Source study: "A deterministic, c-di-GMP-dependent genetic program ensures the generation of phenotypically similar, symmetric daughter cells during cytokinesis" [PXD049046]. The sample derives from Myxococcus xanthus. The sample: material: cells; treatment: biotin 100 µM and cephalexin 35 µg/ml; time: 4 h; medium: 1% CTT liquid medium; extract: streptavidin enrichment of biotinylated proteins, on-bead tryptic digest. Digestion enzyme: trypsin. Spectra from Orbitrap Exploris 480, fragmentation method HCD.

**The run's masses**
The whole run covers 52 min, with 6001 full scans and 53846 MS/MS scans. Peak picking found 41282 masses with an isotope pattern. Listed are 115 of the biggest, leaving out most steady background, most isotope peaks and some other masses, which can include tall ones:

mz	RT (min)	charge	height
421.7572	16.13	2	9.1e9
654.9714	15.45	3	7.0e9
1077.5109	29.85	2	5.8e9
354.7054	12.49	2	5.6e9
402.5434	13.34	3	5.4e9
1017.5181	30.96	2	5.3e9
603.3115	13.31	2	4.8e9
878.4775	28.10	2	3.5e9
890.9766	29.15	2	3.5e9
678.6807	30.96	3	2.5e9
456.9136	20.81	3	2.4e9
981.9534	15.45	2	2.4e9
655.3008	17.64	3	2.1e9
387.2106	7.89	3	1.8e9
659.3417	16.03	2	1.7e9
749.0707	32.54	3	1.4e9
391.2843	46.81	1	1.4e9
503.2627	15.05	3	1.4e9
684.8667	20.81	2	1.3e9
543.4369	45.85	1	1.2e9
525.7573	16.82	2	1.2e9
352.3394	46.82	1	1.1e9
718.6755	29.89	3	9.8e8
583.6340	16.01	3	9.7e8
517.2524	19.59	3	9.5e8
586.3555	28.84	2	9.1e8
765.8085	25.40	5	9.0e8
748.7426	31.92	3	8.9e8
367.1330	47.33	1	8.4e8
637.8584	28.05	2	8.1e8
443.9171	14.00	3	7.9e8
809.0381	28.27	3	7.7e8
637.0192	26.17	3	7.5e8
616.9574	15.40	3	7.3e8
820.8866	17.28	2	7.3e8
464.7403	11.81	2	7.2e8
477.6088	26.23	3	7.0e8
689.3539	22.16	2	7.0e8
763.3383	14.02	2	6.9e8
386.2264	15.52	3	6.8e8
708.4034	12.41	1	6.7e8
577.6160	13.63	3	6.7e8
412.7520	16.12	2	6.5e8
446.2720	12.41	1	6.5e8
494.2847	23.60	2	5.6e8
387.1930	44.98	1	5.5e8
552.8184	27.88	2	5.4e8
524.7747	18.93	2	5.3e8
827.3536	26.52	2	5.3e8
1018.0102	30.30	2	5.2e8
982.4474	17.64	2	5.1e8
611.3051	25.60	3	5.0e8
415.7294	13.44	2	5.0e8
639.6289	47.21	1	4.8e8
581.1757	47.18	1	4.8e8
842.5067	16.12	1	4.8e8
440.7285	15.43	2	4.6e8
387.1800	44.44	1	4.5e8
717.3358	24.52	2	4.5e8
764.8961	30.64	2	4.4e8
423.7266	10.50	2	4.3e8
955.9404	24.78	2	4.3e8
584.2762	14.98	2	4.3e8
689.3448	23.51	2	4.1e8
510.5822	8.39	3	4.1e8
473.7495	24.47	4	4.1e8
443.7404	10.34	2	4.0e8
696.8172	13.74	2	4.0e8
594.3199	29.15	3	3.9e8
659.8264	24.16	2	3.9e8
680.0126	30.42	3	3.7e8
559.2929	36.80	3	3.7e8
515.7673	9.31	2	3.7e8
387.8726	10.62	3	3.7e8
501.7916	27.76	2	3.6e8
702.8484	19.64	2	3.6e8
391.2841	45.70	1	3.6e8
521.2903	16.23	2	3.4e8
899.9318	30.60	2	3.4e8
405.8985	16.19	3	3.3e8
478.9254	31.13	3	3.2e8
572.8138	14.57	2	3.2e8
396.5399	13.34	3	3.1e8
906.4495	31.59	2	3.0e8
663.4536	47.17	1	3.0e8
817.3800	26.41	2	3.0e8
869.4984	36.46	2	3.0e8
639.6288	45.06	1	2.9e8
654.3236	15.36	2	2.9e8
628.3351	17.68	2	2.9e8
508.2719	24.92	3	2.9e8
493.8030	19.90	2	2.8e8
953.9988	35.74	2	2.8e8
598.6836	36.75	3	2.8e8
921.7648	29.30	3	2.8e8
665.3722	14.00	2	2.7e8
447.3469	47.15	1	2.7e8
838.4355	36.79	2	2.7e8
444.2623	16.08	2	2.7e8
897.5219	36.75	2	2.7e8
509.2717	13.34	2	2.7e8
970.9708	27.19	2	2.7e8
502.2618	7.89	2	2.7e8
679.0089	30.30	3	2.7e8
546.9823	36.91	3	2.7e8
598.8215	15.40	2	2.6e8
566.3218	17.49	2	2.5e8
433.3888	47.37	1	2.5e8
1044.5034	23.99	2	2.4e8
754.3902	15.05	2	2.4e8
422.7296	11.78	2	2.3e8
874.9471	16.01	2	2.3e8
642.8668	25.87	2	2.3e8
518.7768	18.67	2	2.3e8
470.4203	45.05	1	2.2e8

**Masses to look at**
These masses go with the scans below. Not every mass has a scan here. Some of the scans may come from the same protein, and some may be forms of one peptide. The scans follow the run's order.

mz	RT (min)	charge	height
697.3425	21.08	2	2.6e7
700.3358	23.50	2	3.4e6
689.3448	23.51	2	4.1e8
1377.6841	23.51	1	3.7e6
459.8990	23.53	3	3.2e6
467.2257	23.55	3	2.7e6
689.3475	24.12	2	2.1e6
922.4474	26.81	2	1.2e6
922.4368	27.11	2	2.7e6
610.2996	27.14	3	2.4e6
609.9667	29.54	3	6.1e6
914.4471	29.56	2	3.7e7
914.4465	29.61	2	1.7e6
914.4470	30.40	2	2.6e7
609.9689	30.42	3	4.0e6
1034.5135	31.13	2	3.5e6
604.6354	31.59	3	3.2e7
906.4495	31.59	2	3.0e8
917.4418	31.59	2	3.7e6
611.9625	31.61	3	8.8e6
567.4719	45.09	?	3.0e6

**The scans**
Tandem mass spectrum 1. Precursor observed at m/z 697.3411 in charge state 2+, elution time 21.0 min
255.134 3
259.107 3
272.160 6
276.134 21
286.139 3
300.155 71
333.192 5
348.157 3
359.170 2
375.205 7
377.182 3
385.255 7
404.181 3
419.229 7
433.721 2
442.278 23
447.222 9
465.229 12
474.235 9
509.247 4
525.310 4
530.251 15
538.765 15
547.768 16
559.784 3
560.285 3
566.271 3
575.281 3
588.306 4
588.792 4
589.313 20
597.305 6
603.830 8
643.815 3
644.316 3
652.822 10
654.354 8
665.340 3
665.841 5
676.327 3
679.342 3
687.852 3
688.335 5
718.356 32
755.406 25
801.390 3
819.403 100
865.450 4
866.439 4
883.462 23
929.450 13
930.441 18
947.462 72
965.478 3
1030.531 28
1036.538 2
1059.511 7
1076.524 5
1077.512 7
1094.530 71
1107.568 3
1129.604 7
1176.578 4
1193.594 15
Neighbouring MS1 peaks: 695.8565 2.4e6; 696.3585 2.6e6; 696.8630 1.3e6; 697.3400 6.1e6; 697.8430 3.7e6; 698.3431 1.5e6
Assignment: AEVFQTEM[+15.9949]GPLR, probability 0.99
Annotated peaks: 819.403: y_7; 947.462: y_8; 300.155: b_3; 1094.530: y_9; 718.356: y_6; 1030.531: y_9-CH4SO; 755.406: y_7-CH4SO; 883.462: y_8-CH4SO; 442.278: y_4; 276.134: int FQ; 589.313: y_5; 930.441: y_8-NH3; 547.768: y_9 2+; 1193.594: y_10; 538.765: y_9-H2O 2+; 929.450: y_8-H2O; 465.229: y_8-H2O 2+; 652.822: y_11-H2O 2+; 447.222: b_4; 474.235: y_8 2+; 654.354: y_6-CH4SO; 1129.604: y_10-CH4SO; 419.229: a_4; 375.205: int VFQ; 385.255: y_3; 1077.512: y_9-NH3; 597.305: y_10 2+; 272.160: a_3; 1076.524: y_9-H2O; 665.841: prec-CH4SO 2+ isotope; 688.335: prec-H2O 2+; 588.792: y_10-NH3 2+; 525.310: y_5-CH4SO; 1176.578: y_10-NH3; 575.281: b_5; 801.390: y_7-H2O; 676.327: b_6; 665.340: prec-CH4SO 2+; 377.182: int FQT; 359.170: int FQT-H2O

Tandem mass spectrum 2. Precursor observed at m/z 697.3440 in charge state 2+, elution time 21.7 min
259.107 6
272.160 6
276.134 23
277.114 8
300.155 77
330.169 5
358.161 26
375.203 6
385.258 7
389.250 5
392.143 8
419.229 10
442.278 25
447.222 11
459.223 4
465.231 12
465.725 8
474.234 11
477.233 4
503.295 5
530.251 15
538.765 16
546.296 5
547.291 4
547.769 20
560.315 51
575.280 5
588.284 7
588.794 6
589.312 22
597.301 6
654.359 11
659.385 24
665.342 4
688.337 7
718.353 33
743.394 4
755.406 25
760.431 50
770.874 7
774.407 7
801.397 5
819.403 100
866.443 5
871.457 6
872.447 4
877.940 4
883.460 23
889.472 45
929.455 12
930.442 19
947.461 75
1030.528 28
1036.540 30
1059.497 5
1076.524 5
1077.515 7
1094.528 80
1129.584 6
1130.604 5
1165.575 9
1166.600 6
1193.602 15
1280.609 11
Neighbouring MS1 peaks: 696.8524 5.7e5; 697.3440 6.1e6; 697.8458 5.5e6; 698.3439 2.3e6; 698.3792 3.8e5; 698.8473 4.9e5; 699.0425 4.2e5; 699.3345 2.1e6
Same precursor as scan 1. The peaks in common include scan 1's y_6, y_7, y_8, y_8 2+, y_9, y_9 2+, y_10 and y_10 2+.
Assignment: AEVFQTEM[+15.9949]GPLR, probability 0.99
Annotated peaks: 819.403: y_7; 1094.528: y_9; 300.155: b_3; 947.461: y_8; 718.353: y_6; 1030.528: y_9-CH4SO; 442.278: y_4; 755.406: y_7-CH4SO; 883.460: y_8-CH4SO; 276.134: int FQ; 589.312: y_5; 547.769: y_9 2+; 930.442: y_8-NH3; 538.765: y_9-H2O 2+; 1193.602: y_10; 465.231: y_8-H2O 2+; 929.455: y_8-H2O; 654.359: y_6-CH4SO; 447.222: b_4; 474.234: y_8 2+; 419.229: a_4; 465.725: y_8-NH3 2+; 688.337: prec-H2O 2+; 385.258: y_3; 588.794: y_10-NH3 2+; 375.203: int VFQ; 272.160: a_3; 597.301: y_10 2+; 1076.524: y_9-H2O; 801.397: y_7-H2O; 575.280: b_5; 665.342: prec-CH4SO 2+; 547.291: a_5

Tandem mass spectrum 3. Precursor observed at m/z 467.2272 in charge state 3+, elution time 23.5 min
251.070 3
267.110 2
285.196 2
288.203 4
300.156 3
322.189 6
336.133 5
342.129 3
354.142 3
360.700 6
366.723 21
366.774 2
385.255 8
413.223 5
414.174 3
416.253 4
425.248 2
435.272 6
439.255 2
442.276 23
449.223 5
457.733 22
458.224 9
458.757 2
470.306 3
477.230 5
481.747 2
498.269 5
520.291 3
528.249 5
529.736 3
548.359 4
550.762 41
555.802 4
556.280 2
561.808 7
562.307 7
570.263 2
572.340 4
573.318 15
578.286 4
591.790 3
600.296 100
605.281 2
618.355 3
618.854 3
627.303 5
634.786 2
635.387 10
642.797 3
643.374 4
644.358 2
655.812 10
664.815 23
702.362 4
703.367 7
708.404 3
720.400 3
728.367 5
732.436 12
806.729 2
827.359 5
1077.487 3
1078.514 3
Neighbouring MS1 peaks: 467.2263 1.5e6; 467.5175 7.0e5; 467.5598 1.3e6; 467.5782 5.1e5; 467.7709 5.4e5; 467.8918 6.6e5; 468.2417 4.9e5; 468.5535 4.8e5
Relative to scan 2, the neutral mass is about 5.99 Da heavier. Recurring here: scan 2's b_3, y_3 and y_4. Shifted by that mass, divided by the ion's charge: that scan's y_8 2+ to 477.230, y_9 2+ to 550.762, y_10 2+ to 600.296.
Assignment: AEVFQTEMGPLR with a sodium ion in place of a proton (+21.982 Da); the site is not settled, probability 0.90
Annotated peaks: 600.296: y_10 2+; 550.762: y_9 2+; 442.276: y_4; 664.815: y_11 2+; 573.318: y_5; 655.812: y_11-H2O 2+; 385.255: y_3; 827.359: b_7; 477.230: y_8 2+; 288.203: y_2; 300.156: b_3; 591.790: y_10-NH3 2+; 425.248: y_4-NH3

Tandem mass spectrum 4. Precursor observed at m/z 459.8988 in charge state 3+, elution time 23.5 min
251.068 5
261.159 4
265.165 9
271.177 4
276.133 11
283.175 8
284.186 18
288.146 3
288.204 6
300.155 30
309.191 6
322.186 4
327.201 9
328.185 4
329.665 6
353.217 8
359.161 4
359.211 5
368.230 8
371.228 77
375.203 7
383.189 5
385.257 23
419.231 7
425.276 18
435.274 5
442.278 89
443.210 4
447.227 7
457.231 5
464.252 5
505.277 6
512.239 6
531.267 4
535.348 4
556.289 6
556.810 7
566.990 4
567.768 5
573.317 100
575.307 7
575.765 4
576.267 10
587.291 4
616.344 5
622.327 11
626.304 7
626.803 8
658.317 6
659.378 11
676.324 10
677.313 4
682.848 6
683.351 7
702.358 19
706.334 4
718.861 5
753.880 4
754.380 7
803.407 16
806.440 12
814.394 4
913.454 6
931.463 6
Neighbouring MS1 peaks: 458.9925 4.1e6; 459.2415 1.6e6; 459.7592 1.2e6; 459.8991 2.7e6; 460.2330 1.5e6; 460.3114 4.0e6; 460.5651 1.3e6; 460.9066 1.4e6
Against scan 1, this peptide measures about 15.99 Da lighter. Shared peaks include scan 1's b_3, b_4, b_6, y_3 and y_4. Shifted by that mass: scan 1's y_5 to 573.317, y_6 to 702.358, y_7 to 803.407, y_8 to 931.463.
Assignment: AEVFQTEMGPLR, probability 0.99
Annotated peaks: 573.317: y_5; 442.278: y_4; 300.155: b_3; 385.257: y_3; 702.358: y_6; 803.407: y_7; 276.133: int FQ; 676.324: b_6; 368.230: y_3-NH3; 447.227: b_4; 375.203: int VFQ; 419.231: a_4; 931.463: y_8; 913.454: y_8-H2O; 658.317: b_6-H2O; 288.204: y_2; 556.289: y_5-NH3; 457.231: y_8-H2O 2+; 531.267: y_9-NH3 2+; 271.177: y_2-NH3

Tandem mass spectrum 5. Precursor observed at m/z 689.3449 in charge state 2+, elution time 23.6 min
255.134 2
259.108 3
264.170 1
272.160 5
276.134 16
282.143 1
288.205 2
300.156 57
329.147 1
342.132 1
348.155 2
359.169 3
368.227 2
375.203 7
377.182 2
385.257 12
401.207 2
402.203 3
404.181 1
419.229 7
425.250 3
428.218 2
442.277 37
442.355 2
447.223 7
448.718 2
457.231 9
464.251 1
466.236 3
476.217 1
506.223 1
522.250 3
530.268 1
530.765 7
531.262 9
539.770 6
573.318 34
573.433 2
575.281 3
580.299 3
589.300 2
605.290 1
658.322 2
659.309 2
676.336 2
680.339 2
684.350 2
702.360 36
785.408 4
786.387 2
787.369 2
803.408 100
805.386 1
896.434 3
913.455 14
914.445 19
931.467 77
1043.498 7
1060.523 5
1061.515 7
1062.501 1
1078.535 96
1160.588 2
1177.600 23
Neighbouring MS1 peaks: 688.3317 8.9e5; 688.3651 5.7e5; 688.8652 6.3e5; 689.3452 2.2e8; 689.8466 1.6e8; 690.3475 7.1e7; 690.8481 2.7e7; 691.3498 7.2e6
The same neutral mass as scan 4, at another charge and at about the same time. The peaks in common include that scan's b_6, y_2, y_3, y_4, y_5, y_6, y_7 and y_8.
Assignment: AEVFQTEMGPLR, probability 0.99
Annotated peaks: 803.408: y_7; 1078.535: y_9; 931.467: y_8; 300.156: b_3; 442.277: y_4; 702.360: y_6; 573.318: y_5; 1177.600: y_10; 914.445: y_8-NH3; 276.134: int FQ; 913.455: y_8-H2O; 385.257: y_3; 457.231: y_8-H2O 2+; 531.262: y_9-NH3 2+; 530.765: y_9-H2O 2+; 447.223: b_4; 419.229: a_4; 1061.515: y_9-NH3; 375.203: int VFQ; 539.770: y_9 2+; 1060.523: y_9-H2O; 272.160: a_3; 785.408: y_7-H2O; 425.250: y_4-NH3; 466.236: y_8 2+; 580.299: y_10-H2O 2+; 402.203: y_7 2+; 359.169: int FQT-H2O; 575.281: b_5; 787.369: b_7-H2O; 658.322: b_6-H2O; 377.182: int FQT; 786.387: y_7-NH3; 368.227: y_3-NH3; 684.350: y_6-H2O; 680.339: prec-H2O 2+; 1160.588: y_10-NH3; 676.336: b_6; 288.205: y_2; 659.309: b_6-NH3; 589.300: y_10 2+; 506.223: int FQTE; 282.143: b_3-H2O

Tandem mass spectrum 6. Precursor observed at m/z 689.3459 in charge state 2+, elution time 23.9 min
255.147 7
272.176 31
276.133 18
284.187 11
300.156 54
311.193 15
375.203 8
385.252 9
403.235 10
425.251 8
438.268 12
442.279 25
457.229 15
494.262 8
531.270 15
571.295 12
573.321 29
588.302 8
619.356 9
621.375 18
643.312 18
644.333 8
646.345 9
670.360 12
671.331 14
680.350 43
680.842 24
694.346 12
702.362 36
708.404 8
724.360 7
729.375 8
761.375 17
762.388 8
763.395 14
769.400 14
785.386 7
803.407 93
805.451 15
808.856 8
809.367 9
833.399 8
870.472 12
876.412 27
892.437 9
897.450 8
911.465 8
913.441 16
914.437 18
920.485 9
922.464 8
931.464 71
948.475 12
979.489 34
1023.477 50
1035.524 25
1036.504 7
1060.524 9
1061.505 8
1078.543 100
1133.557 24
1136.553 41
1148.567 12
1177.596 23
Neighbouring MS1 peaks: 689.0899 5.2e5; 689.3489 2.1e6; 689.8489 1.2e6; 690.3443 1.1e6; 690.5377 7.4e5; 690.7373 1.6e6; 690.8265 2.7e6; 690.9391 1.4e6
The same precursor as scan 5 and at about the same time. Recurring here: that scan's y_3, y_4, y_5, y_6, y_7, y_8, y_9 and y_10.
Assignment: AEVFQTEMGPLR, probability 0.99
Annotated peaks: 1078.543: y_9; 803.407: y_7; 931.464: y_8; 300.156: b_3; 680.350: prec-H2O 2+; 702.362: y_6; 573.321: y_5; 442.279: y_4; 680.842: prec-NH3 2+; 1177.596: y_10; 276.133: int FQ; 914.437: y_8-NH3; 913.441: y_8-H2O; 457.229: y_8-H2O 2+; 385.252: y_3; 1060.524: y_9-H2O; 425.251: y_4-NH3; 1061.505: y_9-NH3; 375.203: int VFQ; 785.386: y_7-H2O

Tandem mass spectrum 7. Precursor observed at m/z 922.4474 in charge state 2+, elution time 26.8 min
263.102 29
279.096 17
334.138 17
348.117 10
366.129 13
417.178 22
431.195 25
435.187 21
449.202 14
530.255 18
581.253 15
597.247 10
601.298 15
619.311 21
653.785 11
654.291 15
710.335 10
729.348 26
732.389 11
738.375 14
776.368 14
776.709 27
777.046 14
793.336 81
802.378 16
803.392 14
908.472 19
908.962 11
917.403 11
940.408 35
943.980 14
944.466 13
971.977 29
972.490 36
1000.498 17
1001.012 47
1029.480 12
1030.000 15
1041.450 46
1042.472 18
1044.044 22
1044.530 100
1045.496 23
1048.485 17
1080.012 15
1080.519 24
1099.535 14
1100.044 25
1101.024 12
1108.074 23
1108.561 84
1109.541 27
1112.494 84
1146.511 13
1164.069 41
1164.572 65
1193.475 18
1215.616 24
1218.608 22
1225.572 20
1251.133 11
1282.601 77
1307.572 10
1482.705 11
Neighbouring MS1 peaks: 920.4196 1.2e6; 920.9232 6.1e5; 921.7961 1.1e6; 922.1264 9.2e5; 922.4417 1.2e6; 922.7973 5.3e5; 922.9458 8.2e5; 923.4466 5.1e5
Assignment: ITM[+15.9949]SLGIATFPDSAM[+15.9949]EK, probability 0.99
Annotated peaks: 1112.494: y_10; 793.336: y_7; 1282.601: y_12; 1041.450: y_9; 940.408: y_8; 431.195: b_4-H2O; 619.311: b_6; 1225.572: y_11; 1048.485: y_10-CH4SO; 581.253: y_5; 601.298: b_6-H2O; 449.202: b_4; 732.389: b_7; 1482.705: y_14

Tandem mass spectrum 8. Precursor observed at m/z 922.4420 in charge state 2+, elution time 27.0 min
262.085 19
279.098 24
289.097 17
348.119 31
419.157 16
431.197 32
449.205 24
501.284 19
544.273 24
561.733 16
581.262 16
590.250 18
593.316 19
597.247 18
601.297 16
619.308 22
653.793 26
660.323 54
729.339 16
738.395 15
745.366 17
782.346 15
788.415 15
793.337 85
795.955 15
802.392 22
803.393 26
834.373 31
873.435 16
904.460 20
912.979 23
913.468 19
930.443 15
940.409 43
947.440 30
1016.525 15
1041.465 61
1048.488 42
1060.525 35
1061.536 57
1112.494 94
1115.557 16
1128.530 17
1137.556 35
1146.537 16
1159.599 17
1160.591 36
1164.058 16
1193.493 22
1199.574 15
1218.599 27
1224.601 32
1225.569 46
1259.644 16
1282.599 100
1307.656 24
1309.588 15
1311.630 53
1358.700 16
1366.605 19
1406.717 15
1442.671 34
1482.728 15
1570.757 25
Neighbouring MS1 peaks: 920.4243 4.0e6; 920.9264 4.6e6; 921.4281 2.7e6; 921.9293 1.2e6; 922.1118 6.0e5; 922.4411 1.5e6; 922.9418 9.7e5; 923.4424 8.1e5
Same precursor as scan 7 and at about the same time. Shared peaks include that scan's y_5, y_7, y_8, y_9, y_10, y_11, y_12 and y_14.
Assignment: ITM[+15.9949]SLGIATFPDSAM[+15.9949]EK, probability 0.99
Annotated peaks: 1282.599: y_12; 1112.494: y_10; 793.337: y_7; 1041.465: y_9; 1225.569: y_11; 940.409: y_8; 431.197: b_4-H2O; 348.119: int AM[+15.9949]E; 1218.599: y_12-CH4SO; 544.273: b_5-H2O; 449.205: b_4; 619.308: b_6; 601.297: b_6-H2O; 729.339: y_7-CH4SO; 581.262: y_5; 1482.728: y_14

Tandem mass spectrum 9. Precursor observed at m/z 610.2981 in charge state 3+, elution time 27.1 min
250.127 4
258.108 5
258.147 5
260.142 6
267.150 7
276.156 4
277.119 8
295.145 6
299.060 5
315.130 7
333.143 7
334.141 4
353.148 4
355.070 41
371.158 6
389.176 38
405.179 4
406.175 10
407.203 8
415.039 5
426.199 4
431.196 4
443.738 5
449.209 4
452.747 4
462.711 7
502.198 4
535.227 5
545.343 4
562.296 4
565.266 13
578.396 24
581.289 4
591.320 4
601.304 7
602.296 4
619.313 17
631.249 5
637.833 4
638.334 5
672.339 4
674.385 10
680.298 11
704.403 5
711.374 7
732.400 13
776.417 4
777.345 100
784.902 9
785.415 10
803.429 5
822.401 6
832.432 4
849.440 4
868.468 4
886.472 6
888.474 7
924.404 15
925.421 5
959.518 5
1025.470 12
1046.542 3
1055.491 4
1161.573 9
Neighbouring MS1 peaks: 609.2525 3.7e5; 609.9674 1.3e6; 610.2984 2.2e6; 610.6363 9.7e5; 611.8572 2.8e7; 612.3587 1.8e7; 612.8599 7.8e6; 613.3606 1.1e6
Assignment: ITM[+15.9949]SLGIATFPDSAMEK selected as M+1, probability 0.90
Annotated peaks: 777.345: y_7; 389.176: y_7 2+; 619.313: b_6; 924.404: y_8; 732.400: b_7; 565.266: y_5; 1025.470: y_9; 680.298: y_6; 785.415: b_8-H2O; 407.203: y_3; 601.304: b_6-H2O; 462.711: y_8 2+; 886.472: b_9-H2O; 371.158: int PDSA; 803.429: b_8; 258.147: y_2-H2O; 704.403: a_7; 405.179: int M[+15.9949]SLG; 431.196: b_4-H2O; 502.198: int PDSAM; 562.296: b_5; 591.320: a_6; 276.156: y_2; 449.209: b_4

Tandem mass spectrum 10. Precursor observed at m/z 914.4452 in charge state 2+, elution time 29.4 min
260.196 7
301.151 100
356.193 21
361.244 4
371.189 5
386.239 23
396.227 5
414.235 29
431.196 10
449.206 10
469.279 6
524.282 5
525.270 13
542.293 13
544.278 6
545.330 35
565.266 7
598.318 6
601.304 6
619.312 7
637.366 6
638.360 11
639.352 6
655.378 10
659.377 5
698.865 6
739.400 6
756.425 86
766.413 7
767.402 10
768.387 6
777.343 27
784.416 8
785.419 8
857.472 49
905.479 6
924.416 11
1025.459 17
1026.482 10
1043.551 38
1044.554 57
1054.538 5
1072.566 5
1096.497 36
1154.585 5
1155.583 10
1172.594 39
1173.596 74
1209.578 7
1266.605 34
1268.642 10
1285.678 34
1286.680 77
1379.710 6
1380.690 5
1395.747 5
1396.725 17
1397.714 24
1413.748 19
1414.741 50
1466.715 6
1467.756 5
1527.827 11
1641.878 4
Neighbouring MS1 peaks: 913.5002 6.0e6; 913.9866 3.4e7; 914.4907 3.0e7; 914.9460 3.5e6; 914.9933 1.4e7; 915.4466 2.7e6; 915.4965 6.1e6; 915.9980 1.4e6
Against scan 8, this peptide measures about 15.99 Da lighter. Recurring here: scan 8's b_4 and b_6. Moved by the same mass: scan 8's y_5 to 565.266, y_7 to 777.343, y_8 to 924.416, y_9 to 1025.459, y_10 to 1096.497.
Assignment: ITM[+15.9949]SLGIATFPDSAMEK, probability 0.99
Annotated peaks: 1096.497: y_10; 1266.605: y_12; 777.343: y_7; 1025.459: y_9; 924.416: y_8; 431.196: b_4-H2O; 449.206: b_4; 785.419: b_8-H2O; 565.266: y_5; 1209.578: y_11; 619.312: b_6; 544.278: b_5-H2O; 1466.715: y_14; 601.304: b_6-H2O
Apparently also in the isolation window: SVNIQLEWTPNPSTLK (2+), giving 260.196: y_2; 301.151: b_3; 361.244: y_3; 414.235: b_4; 542.293: b_5; 545.330: y_5; 655.378: b_6; 756.425: y_7; 784.416: b_7; 857.472: y_8; 1043.551: y_9; 1172.594: y_10; 1285.678: y_11

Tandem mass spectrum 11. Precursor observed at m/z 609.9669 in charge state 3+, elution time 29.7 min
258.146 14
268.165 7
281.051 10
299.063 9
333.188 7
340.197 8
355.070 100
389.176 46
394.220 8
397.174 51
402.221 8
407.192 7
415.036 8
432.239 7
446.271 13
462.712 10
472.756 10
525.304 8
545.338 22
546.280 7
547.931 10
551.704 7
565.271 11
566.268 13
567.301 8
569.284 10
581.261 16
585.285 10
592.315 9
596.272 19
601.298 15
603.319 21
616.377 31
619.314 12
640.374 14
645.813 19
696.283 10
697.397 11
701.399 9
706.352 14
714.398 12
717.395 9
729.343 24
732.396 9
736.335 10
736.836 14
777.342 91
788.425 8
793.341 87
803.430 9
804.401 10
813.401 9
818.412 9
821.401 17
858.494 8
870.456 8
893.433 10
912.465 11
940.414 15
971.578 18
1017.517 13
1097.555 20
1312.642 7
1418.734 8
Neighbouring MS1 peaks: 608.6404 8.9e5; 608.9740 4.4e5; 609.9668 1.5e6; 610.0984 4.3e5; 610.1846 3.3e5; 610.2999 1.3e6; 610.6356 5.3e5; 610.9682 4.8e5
Same neutral mass as scan 10, at another charge and at about the same time. Recurring here: that scan's b_6, y_5 and y_7.
Assignment: ITM[+15.9949]SLGIATFPDSAMEK, probability 0.80; or ITMSLGIATFPDSAM[+15.9949]EK, probability 0.05
Annotated peaks, assuming the first: 777.342: y_7; 389.176: y_7 2+; 601.298: b_6-H2O; 258.146: y_2-H2O; 619.314: b_6; 714.398: b_7-H2O; 565.271: y_5; 462.712: y_8 2+; 803.430: b_8; 732.396: b_7; 407.192: y_3

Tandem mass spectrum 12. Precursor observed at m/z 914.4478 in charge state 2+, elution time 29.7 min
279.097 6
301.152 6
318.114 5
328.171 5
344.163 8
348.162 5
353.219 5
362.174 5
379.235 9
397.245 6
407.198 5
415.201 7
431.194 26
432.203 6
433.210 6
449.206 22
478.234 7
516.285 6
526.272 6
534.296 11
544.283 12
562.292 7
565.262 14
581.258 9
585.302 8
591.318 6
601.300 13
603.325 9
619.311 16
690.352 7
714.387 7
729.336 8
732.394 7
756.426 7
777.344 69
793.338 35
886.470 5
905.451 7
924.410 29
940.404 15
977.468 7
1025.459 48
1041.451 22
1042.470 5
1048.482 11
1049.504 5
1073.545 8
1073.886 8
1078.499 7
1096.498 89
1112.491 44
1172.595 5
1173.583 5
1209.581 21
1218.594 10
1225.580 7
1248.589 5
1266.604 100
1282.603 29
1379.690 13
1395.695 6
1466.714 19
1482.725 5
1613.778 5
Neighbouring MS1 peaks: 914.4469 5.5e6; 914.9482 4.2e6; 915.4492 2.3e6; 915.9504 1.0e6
The same precursor as scan 10 and at about the same time. Recurring here: scan 10's y_5, y_7, y_8, y_9, y_10, y_11, y_12 and y_14.
Assignment: ITM[+15.9949]SLGIATFPDSAMEK, probability 0.99
Annotated peaks: 1266.604: y_12; 1096.498: y_10; 777.344: y_7; 1025.459: y_9; 924.410: y_8; 431.194: b_4-H2O; 449.206: b_4; 1209.581: y_11; 1466.714: y_14; 619.311: b_6; 565.262: y_5; 1379.690: y_13; 601.300: b_6-H2O; 544.283: b_5-H2O; 534.296: a_5; 344.163: b_3-H2O; 690.352: y_13 2+; 714.387: b_7-H2O; 732.394: b_7; 478.234: y_4; 1078.499: y_10-H2O; 562.292: b_5; 905.451: prec-H2O 2+; 591.318: a_6; 407.198: y_3; 886.470: b_9-H2O; 362.174: b_3; 1613.778: y_15; 1248.589: y_12-H2O

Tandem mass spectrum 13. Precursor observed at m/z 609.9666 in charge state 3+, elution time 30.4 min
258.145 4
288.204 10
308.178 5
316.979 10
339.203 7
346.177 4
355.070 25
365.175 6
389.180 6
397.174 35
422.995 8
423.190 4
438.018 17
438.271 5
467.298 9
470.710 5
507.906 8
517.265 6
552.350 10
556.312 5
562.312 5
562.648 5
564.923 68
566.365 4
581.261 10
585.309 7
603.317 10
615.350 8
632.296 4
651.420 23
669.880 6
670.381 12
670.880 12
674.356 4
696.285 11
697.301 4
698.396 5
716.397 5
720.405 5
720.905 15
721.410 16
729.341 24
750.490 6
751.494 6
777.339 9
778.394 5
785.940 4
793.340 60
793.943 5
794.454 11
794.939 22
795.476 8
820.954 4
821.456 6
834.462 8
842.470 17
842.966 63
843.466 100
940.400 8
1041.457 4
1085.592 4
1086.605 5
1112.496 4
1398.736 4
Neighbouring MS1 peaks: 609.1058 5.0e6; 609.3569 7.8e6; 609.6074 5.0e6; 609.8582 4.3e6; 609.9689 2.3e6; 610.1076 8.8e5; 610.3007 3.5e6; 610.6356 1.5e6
Compared with scan 8, the neutral mass is about 15.99 Da lighter. Shared peaks include scan 8's y_5, y_7, y_8, y_9 and y_10. Shifted by that mass: that scan's b_6 to 603.317.
Assignment: ITMSLGIATFPDSAM[+15.9949]EK, probability 0.99
Annotated peaks: 793.340: y_7; 397.174: y_7 2+; 729.341: y_7-CH4SO; 696.285: y_6; 603.317: b_6; 581.261: y_5; 940.400: y_8; 585.309: b_6-H2O; 517.265: y_5-CH4SO; 365.175: y_7-CH4SO 2+; 698.396: b_7-H2O; 470.710: y_8 2+; 716.397: b_7; 346.177: b_3; 423.190: y_3; 1041.457: y_9; 258.145: y_2-H2O; 1112.496: y_10
Apparently also in the isolation window: ALKPAAVVPFTPRPPLYPTELR (4+), giving 288.204: y_2; 552.350: b_6; 615.350: y_5; 651.420: b_7; 750.490: b_8; 1085.592: y_9

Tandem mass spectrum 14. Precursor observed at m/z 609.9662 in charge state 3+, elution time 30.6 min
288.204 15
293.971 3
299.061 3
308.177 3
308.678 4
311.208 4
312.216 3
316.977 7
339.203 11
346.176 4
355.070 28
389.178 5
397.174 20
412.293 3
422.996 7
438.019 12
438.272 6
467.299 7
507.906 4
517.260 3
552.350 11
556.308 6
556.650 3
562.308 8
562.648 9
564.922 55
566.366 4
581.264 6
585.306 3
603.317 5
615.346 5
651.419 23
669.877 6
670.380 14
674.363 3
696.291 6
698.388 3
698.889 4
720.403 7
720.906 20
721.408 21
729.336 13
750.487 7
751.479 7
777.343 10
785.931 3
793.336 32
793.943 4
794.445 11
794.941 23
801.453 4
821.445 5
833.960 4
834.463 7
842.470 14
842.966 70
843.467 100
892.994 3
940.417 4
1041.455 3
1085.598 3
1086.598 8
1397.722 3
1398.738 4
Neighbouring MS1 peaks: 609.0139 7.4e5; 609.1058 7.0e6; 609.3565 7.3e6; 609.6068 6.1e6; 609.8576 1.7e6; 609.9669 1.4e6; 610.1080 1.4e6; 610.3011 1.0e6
Same precursor as scan 13 and at about the same time. Shared peaks include that scan's b_3, b_6, y_5, y_6, y_7, y_7 2+, y_8 and y_9.
Assignment: ITMSLGIATFPDSAM[+15.9949]EK, probability 0.90
Annotated peaks: 793.336: y_7; 397.174: y_7 2+; 581.264: y_5; 696.291: y_6; 603.317: b_6; 940.417: y_8; 346.176: b_3; 517.260: y_5-CH4SO; 698.388: b_7-H2O; 585.306: b_6-H2O; 1041.455: y_9
Apparently also in the isolation window: ALKPAAVVPFTPRPPLYPTELR (4+), giving 288.204: y_2; 552.350: b_6; 615.346: y_5; 651.419: b_7; 750.487: b_8; 1085.598: y_9

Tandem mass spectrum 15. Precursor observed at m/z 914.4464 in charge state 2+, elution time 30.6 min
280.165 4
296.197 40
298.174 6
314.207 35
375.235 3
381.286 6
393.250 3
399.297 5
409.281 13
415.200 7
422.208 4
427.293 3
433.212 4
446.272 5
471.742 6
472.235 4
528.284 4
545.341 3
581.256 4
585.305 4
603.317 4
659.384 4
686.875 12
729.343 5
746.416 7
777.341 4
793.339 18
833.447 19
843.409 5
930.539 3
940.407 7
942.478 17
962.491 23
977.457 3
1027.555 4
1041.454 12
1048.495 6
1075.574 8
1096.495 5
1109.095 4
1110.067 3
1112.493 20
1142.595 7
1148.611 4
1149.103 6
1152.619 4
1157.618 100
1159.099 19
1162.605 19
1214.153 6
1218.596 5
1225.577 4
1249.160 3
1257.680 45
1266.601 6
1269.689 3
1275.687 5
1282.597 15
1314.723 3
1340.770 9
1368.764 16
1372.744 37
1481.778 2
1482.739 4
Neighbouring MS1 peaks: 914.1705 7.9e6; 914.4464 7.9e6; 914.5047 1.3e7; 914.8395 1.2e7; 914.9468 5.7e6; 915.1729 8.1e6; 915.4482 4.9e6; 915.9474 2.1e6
Same neutral mass as scan 13, at another charge and at about the same time. The peaks in common include that scan's b_6, y_5, y_7, y_8, y_9 and y_10.
Assignment: ITMSLGIATFPDSAM[+15.9949]EK, probability 0.99
Annotated peaks: 1112.493: y_10; 793.339: y_7; 1282.597: y_12; 1041.454: y_9; 940.407: y_8; 415.200: b_4-H2O; 1048.495: y_10-CH4SO; 729.343: y_7-CH4SO; 1218.596: y_12-CH4SO; 1225.577: y_11; 603.317: b_6; 585.305: b_6-H2O; 581.256: y_5; 528.284: b_5-H2O; 433.212: b_4; 977.457: y_9-CH4SO
Apparently also in the isolation window: LISLPYSRPQNVPLSIESSNVASLR (3+), giving 314.207: b_3; 375.235: y_3; 427.293: b_4; 446.272: y_4; 545.341: y_5; 659.384: y_6; 746.416: y_7; 833.447: y_8; 930.539: b_8; 962.491: y_9; 1075.574: y_10; 1162.605: y_11; 1269.689: b_11; 1275.687: y_12; 1368.764: b_12; 1372.744: y_13

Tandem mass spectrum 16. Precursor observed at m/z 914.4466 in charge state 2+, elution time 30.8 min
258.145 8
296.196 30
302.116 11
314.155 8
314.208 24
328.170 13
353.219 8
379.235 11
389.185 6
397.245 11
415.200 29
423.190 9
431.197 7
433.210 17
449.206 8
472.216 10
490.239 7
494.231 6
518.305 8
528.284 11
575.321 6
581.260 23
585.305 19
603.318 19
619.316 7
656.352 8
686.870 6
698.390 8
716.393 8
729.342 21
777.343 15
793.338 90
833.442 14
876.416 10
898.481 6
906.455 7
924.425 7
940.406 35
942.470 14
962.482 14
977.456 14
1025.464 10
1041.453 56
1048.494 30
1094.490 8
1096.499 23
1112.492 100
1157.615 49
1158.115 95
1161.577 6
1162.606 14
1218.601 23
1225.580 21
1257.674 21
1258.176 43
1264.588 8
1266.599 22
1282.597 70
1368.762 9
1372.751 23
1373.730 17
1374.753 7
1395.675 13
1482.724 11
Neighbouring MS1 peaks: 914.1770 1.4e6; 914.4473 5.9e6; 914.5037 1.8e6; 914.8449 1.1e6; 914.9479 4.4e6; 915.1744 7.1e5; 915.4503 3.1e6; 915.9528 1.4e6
Same precursor as scan 15 and at about the same time. Shared peaks include scan 15's b_6, y_5, y_7, y_8, y_9, y_10, y_11 and y_12.
Assignment: ITMSLGIATFPDSAM[+15.9949]EK, probability 0.99
Annotated peaks: 1112.492: y_10; 793.338: y_7; 1282.597: y_12; 1041.453: y_9; 940.406: y_8; 1048.494: y_10-CH4SO; 415.200: b_4-H2O; 1218.601: y_12-CH4SO; 581.260: y_5; 729.342: y_7-CH4SO; 1225.580: y_11; 585.305: b_6-H2O; 603.318: b_6; 433.210: b_4; 977.456: y_9-CH4SO; 1395.675: y_13; 328.170: b_3-H2O; 1482.724: y_14; 528.284: b_5-H2O; 423.190: y_3; 698.390: b_7-H2O; 258.145: y_2-H2O; 716.393: b_7; 1264.588: y_12-H2O; 1094.490: y_10-H2O; 494.231: y_4; 575.321: a_6; 389.185: int MSLG; 1161.577: y_11-CH4SO
Apparently also in the isolation window: LISLPYSRPQNVPLSIESSNVASLR (3+), giving 314.208: b_3; 833.442: y_8; 1162.606: y_11; 1368.762: b_12

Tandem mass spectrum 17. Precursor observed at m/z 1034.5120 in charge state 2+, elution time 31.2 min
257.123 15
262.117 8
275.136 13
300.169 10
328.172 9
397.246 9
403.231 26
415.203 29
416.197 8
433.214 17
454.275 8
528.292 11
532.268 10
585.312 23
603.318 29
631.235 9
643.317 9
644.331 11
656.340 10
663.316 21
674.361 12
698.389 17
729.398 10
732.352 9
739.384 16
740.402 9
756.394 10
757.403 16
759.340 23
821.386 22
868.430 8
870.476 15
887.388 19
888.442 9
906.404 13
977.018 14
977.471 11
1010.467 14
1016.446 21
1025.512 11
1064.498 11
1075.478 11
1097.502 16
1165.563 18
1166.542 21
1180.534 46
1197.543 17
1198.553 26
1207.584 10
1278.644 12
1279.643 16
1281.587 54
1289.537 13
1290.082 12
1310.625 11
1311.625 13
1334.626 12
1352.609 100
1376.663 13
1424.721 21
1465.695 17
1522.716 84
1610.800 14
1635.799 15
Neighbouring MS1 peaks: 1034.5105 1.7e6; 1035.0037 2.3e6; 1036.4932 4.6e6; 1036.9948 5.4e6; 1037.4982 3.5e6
Compared with scan 16, this peptide measures about 240.13 Da heavier. The peaks in common include scan 16's b_4 and b_6. Shifted by that mass: scan 16's y_3 to 663.316 (y_5 here), y_5 to 821.386 (y_7 here), y_8 to 1180.534 (y_10 here), y_9 to 1281.587 (y_11 here), y_10 to 1352.609 (y_12 here).
Assignment: ITMSLGIATFPDSAMEKQQ, probability 0.99
Annotated peaks: 1352.609: y_12; 1522.716: y_14; 1281.587: y_11; 1180.534: y_10; 603.318: b_6; 415.203: b_4-H2O; 403.231: y_3; 585.312: b_6-H2O; 821.386: y_7; 1016.446: y_9-NH3; 663.316: y_5; 433.214: b_4; 698.389: b_7-H2O; 1465.695: y_13; 257.123: y_2-H2O; 1635.799: y_15; 870.476: b_9-H2O; 275.136: y_2; 1334.626: y_12-H2O; 528.292: b_5-H2O; 1025.512: prec-H2O 2+; 532.268: y_4; 888.442: b_17-H2O 2+; 328.172: b_3-H2O

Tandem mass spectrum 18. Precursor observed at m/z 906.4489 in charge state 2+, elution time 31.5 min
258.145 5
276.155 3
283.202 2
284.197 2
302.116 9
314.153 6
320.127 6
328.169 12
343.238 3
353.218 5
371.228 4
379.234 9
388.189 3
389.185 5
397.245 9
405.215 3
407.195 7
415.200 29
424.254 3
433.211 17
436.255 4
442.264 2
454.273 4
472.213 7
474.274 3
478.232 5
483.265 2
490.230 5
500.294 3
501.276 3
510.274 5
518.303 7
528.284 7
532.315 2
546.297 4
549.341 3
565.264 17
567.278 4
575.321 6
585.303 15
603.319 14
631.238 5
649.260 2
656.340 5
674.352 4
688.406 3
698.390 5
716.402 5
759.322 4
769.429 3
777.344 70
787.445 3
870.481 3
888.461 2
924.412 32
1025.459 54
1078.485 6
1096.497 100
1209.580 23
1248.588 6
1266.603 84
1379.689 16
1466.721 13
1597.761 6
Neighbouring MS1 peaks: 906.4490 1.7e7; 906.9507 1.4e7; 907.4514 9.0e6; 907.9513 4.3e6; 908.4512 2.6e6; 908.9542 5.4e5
Compared with scan 10, the neutral mass is about 15.99 Da lighter. Shared peaks include scan 10's y_5, y_7, y_8, y_9, y_10, y_11, y_12 and y_14. Moved by the same mass: scan 10's b_4 to 433.211, b_6 to 603.319.
Assignment: ITMSLGIATFPDSAMEK, probability 0.99
Annotated peaks: 1096.497: y_10; 1266.603: y_12; 777.344: y_7; 1025.459: y_9; 924.412: y_8; 415.200: b_4-H2O; 1209.580: y_11; 565.264: y_5; 433.211: b_4; 1379.689: y_13; 585.303: b_6-H2O; 603.319: b_6; 1466.721: y_14; 328.169: b_3-H2O; 302.116: int TMS-H2O; 407.195: y_3; 528.284: b_5-H2O; 518.303: a_5; 1078.485: y_10-H2O; 320.127: int TMS; 1597.761: y_15; 575.321: a_6; 1248.588: y_12-H2O; 258.145: y_2-H2O; 698.390: b_7-H2O; 631.238: int PDSAME; 478.232: y_4; 389.185: y_3-H2O; 716.402: b_7; 371.228: int SLGI; 546.297: b_5; 405.215: a_4; 769.429: b_8-H2O; 276.155: y_2; 870.481: b_9-H2O; 787.445: b_8; 688.406: a_7; 284.197: int LGI

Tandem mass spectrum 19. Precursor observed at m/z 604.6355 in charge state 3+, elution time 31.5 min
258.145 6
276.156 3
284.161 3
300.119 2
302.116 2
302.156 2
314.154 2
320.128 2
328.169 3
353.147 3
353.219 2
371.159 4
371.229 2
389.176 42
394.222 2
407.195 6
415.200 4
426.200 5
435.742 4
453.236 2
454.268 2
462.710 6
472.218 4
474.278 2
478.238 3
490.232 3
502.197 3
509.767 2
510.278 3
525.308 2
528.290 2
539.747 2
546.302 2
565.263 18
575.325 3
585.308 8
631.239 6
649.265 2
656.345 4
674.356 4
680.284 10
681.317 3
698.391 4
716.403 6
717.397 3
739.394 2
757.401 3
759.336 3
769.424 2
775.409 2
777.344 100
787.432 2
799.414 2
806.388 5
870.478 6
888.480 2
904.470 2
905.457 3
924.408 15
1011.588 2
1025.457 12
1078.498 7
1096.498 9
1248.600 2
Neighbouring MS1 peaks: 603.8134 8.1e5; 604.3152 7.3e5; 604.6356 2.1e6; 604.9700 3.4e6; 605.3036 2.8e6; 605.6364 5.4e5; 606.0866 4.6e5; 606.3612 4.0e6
Same neutral mass as scan 18, at another charge and at about the same time. Recurring here: scan 18's y_2, y_3, y_4, y_5, y_7, y_8, y_9 and y_10.
Assignment: ITMSLGIATFPDSAMEK, probability 0.99
Annotated peaks: 777.344: y_7; 389.176: y_7 2+; 565.263: y_5; 924.408: y_8; 1025.457: y_9; 680.284: y_6; 1096.498: y_10; 585.308: b_6-H2O; 1078.498: y_10-H2O; 462.710: y_8 2+; 716.403: b_7; 258.145: y_2-H2O; 870.478: b_9-H2O; 631.239: int PDSAME; 407.195: y_3; 371.159: int PDSA; 698.391: b_7-H2O; 415.200: b_4-H2O; 502.197: int PDSAM; 759.336: y_7-H2O; 478.238: y_4; 276.156: y_2; 328.169: b_3-H2O; 546.302: b_5; 787.432: b_8; 1248.600: y_12-H2O; 769.424: b_8-H2O; 528.290: b_5-H2O; 539.747: y_10-H2O 2+; 371.229: int SLGI; 302.116: int TMS-H2O; 888.480: b_9; 300.119: int PDS; 320.128: int TMS

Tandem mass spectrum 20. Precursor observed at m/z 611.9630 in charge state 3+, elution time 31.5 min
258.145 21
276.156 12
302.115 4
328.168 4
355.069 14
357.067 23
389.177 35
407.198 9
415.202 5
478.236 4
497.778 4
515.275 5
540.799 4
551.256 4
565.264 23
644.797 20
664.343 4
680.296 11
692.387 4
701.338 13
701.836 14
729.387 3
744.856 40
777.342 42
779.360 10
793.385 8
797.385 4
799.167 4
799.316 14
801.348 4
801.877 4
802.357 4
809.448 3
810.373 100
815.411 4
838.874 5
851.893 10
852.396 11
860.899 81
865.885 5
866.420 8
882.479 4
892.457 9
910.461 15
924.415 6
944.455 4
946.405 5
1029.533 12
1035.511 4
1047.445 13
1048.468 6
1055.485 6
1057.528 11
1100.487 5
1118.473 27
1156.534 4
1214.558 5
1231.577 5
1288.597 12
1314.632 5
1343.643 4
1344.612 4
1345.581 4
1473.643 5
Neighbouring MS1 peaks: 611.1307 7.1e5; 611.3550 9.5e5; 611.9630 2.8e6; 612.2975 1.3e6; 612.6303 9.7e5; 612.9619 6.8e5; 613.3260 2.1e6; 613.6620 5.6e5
Assignment: not identified

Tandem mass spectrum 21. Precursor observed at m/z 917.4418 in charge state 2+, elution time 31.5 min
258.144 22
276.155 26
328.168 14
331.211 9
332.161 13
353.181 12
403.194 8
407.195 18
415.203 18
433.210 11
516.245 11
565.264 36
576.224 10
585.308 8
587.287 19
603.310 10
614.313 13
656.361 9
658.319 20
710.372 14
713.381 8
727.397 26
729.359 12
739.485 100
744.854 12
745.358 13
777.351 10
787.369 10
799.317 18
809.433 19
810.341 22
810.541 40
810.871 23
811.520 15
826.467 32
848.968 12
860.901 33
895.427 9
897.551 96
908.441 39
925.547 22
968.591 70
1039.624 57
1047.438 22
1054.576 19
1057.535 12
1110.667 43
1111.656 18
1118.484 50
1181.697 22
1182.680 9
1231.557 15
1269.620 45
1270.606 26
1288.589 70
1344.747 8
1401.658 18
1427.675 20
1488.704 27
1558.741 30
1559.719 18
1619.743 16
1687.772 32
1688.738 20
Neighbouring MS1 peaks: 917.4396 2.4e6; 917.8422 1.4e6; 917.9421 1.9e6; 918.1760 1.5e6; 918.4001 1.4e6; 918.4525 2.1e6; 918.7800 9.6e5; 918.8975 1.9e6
Compared with scan 19, the neutral mass is about 21.98 Da heavier. Recurring here: that scan's y_2, y_3 and y_5. Moved by the same mass: scan 19's y_7 to 799.317, y_9 to 1047.438, y_10 to 1118.484.
Assignment: ITMSLGIATFPDSAMEK and a sodium ion in place of a proton (+21.982 Da), position not fixed by the fragments, probability 0.90
Annotated peaks: 1288.589: y_12; 1118.484: y_10; 1269.620: b_12; 908.441: prec-H2O 2+; 565.264: y_5; 860.901: y_16 2+; 1687.772: b_16; 1558.741: b_15; 1488.704: y_14; 276.155: y_2; 258.144: y_2-H2O; 1047.438: y_9; 1427.675: b_14; 407.195: y_3; 799.317: y_7; 1401.658: y_13; 415.203: b_4-H2O; 1619.743: y_15; 1231.557: y_11; 328.168: b_3-H2O; 745.358: y_14 2+ isotope; 332.161: int MSL; 744.854: y_14 2+; 433.210: b_4; 603.310: b_6; 585.308: b_6-H2O

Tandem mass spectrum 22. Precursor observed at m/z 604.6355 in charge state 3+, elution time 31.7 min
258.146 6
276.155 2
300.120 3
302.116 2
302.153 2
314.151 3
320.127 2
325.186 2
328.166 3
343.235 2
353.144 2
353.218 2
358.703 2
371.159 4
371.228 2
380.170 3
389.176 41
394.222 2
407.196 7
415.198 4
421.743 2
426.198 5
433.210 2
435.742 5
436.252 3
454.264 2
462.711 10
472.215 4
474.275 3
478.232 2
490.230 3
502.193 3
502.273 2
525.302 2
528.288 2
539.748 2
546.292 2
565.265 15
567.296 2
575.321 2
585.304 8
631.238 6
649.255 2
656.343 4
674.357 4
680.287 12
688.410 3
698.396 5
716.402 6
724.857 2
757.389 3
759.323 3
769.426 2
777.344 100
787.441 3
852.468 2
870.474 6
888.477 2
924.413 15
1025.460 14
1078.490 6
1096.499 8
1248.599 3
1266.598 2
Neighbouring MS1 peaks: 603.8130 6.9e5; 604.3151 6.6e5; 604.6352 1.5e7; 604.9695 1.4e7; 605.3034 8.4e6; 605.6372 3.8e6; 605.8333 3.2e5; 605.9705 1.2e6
The same precursor as scan 19 and at about the same time. The peaks in common include that scan's y_5, y_6, y_7, y_7 2+, y_8, y_8 2+, y_9 and y_10.
Assignment: ITMSLGIATFPDSAMEK, probability 0.99
Annotated peaks: 777.344: y_7; 389.176: y_7 2+; 565.265: y_5; 924.413: y_8; 1025.460: y_9; 680.287: y_6; 462.711: y_8 2+; 1096.499: y_10; 585.304: b_6-H2O; 407.196: y_3; 1078.490: y_10-H2O; 870.474: b_9-H2O; 631.238: int PDSAME; 716.402: b_7; 258.146: y_2-H2O; 698.396: b_7-H2O; 371.159: int PDSA; 415.198: b_4-H2O; 502.193: int PDSAM; 1248.599: y_12-H2O; 300.120: int PDS; 380.170: y_7-H2O 2+; 688.410: a_7; 328.166: b_3-H2O; 787.441: b_8; 276.155: y_2; 478.232: y_4; 528.288: b_5-H2O; 320.127: int TMS; 1266.598: y_12; 371.228: int SLGI; 769.426: b_8-H2O; 433.210: b_4; 302.116: int TMS-H2O; 546.292: b_5; 539.748: y_10-H2O 2+; 888.477: b_9; 724.857: y_14-H2O 2+

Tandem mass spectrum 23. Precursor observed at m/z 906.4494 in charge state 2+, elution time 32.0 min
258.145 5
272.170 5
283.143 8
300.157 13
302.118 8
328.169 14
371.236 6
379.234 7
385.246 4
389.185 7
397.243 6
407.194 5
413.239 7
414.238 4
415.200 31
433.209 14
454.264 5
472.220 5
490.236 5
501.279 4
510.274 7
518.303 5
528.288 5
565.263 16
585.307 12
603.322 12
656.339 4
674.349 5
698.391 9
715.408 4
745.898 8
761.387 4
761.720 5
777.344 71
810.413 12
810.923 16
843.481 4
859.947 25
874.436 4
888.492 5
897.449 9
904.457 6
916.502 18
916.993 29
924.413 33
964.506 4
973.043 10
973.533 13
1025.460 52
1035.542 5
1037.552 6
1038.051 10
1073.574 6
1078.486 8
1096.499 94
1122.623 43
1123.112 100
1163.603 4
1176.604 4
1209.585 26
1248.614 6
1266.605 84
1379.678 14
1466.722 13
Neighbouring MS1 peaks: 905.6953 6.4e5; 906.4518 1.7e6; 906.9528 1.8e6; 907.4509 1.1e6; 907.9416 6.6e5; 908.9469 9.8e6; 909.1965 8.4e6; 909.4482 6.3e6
Same neutral mass as scan 19, at another charge and at about the same time. Shared peaks include scan 19's b_9, y_3, y_5, y_7, y_8, y_9 and y_10.
Assignment: ITMSLGIATFPDSAMEK, probability 0.99
Annotated peaks: 1096.499: y_10; 1266.605: y_12; 777.344: y_7; 1025.460: y_9; 924.413: y_8; 415.200: b_4-H2O; 1209.585: y_11; 565.263: y_5; 433.209: b_4; 1379.678: y_13; 328.169: b_3-H2O; 1466.722: y_14; 585.307: b_6-H2O; 603.322: b_6; 897.449: prec-H2O 2+; 698.391: b_7-H2O; 1078.486: y_10-H2O; 389.185: y_3-H2O; 1248.614: y_12-H2O; 407.194: y_3; 1035.542: b_10; 888.492: b_9; 528.288: b_5-H2O; 258.145: y_2-H2O

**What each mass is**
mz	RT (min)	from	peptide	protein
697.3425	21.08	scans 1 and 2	AEVFQTEM[+15.9949]GPLR	diguanylate cyclase (Q1D632)
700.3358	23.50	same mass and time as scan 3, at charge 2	AEVFQTEMGPLR, carrying a sodium ion in place of a proton (+21.982 Da) at an undetermined site	diguanylate cyclase (Q1D632)
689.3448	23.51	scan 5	AEVFQTEMGPLR	diguanylate cyclase (Q1D632)
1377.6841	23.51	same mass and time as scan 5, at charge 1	AEVFQTEMGPLR	diguanylate cyclase (Q1D632)
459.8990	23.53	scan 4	AEVFQTEMGPLR	diguanylate cyclase (Q1D632)
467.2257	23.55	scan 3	AEVFQTEMGPLR with a sodium ion in place of a proton (+21.982 Da) (unlocalised)	diguanylate cyclase (Q1D632)
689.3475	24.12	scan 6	AEVFQTEMGPLR	diguanylate cyclase (Q1D632)
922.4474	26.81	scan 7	ITM[+15.9949]SLGIATFPDSAM[+15.9949]EK	diguanylate cyclase (Q1D632)
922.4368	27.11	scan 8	ITM[+15.9949]SLGIATFPDSAM[+15.9949]EK	diguanylate cyclase (Q1D632)
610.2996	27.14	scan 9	ITM[+15.9949]SLGIATFPDSAMEK selected as M+1	diguanylate cyclase (Q1D632)
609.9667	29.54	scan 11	ITM[+15.9949]SLGIATFPDSAMEK (site uncertain)	diguanylate cyclase (Q1D632)
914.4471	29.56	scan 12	ITM[+15.9949]SLGIATFPDSAMEK	diguanylate cyclase (Q1D632)
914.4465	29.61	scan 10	ITM[+15.9949]SLGIATFPDSAMEK	diguanylate cyclase (Q1D632)
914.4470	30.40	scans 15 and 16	ITMSLGIATFPDSAM[+15.9949]EK	diguanylate cyclase (Q1D632)
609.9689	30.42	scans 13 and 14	ITMSLGIATFPDSAM[+15.9949]EK	diguanylate cyclase (Q1D632)
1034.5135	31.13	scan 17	ITMSLGIATFPDSAMEKQQ	diguanylate cyclase (Q1D632)
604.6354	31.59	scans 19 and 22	ITMSLGIATFPDSAMEK	diguanylate cyclase (Q1D632)
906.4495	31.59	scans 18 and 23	ITMSLGIATFPDSAMEK	diguanylate cyclase (Q1D632)
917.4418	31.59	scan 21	ITMSLGIATFPDSAMEK with a sodium ion in place of a proton (+21.982 Da); the site is not settled	diguanylate cyclase (Q1D632)
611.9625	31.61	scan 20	unassigned	-
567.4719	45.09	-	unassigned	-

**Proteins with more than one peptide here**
- Scans 1, 2, 3, 4, 5, 6, 7, 8, 9, 10, 11, 12, 13, 14, 15, 16, 17, 18, 19, 21, 22 and 23: 3 peptides of diguanylate cyclase (MXAN_3705, Q1D632). These scans cover residues 641-671 of its 710 residues.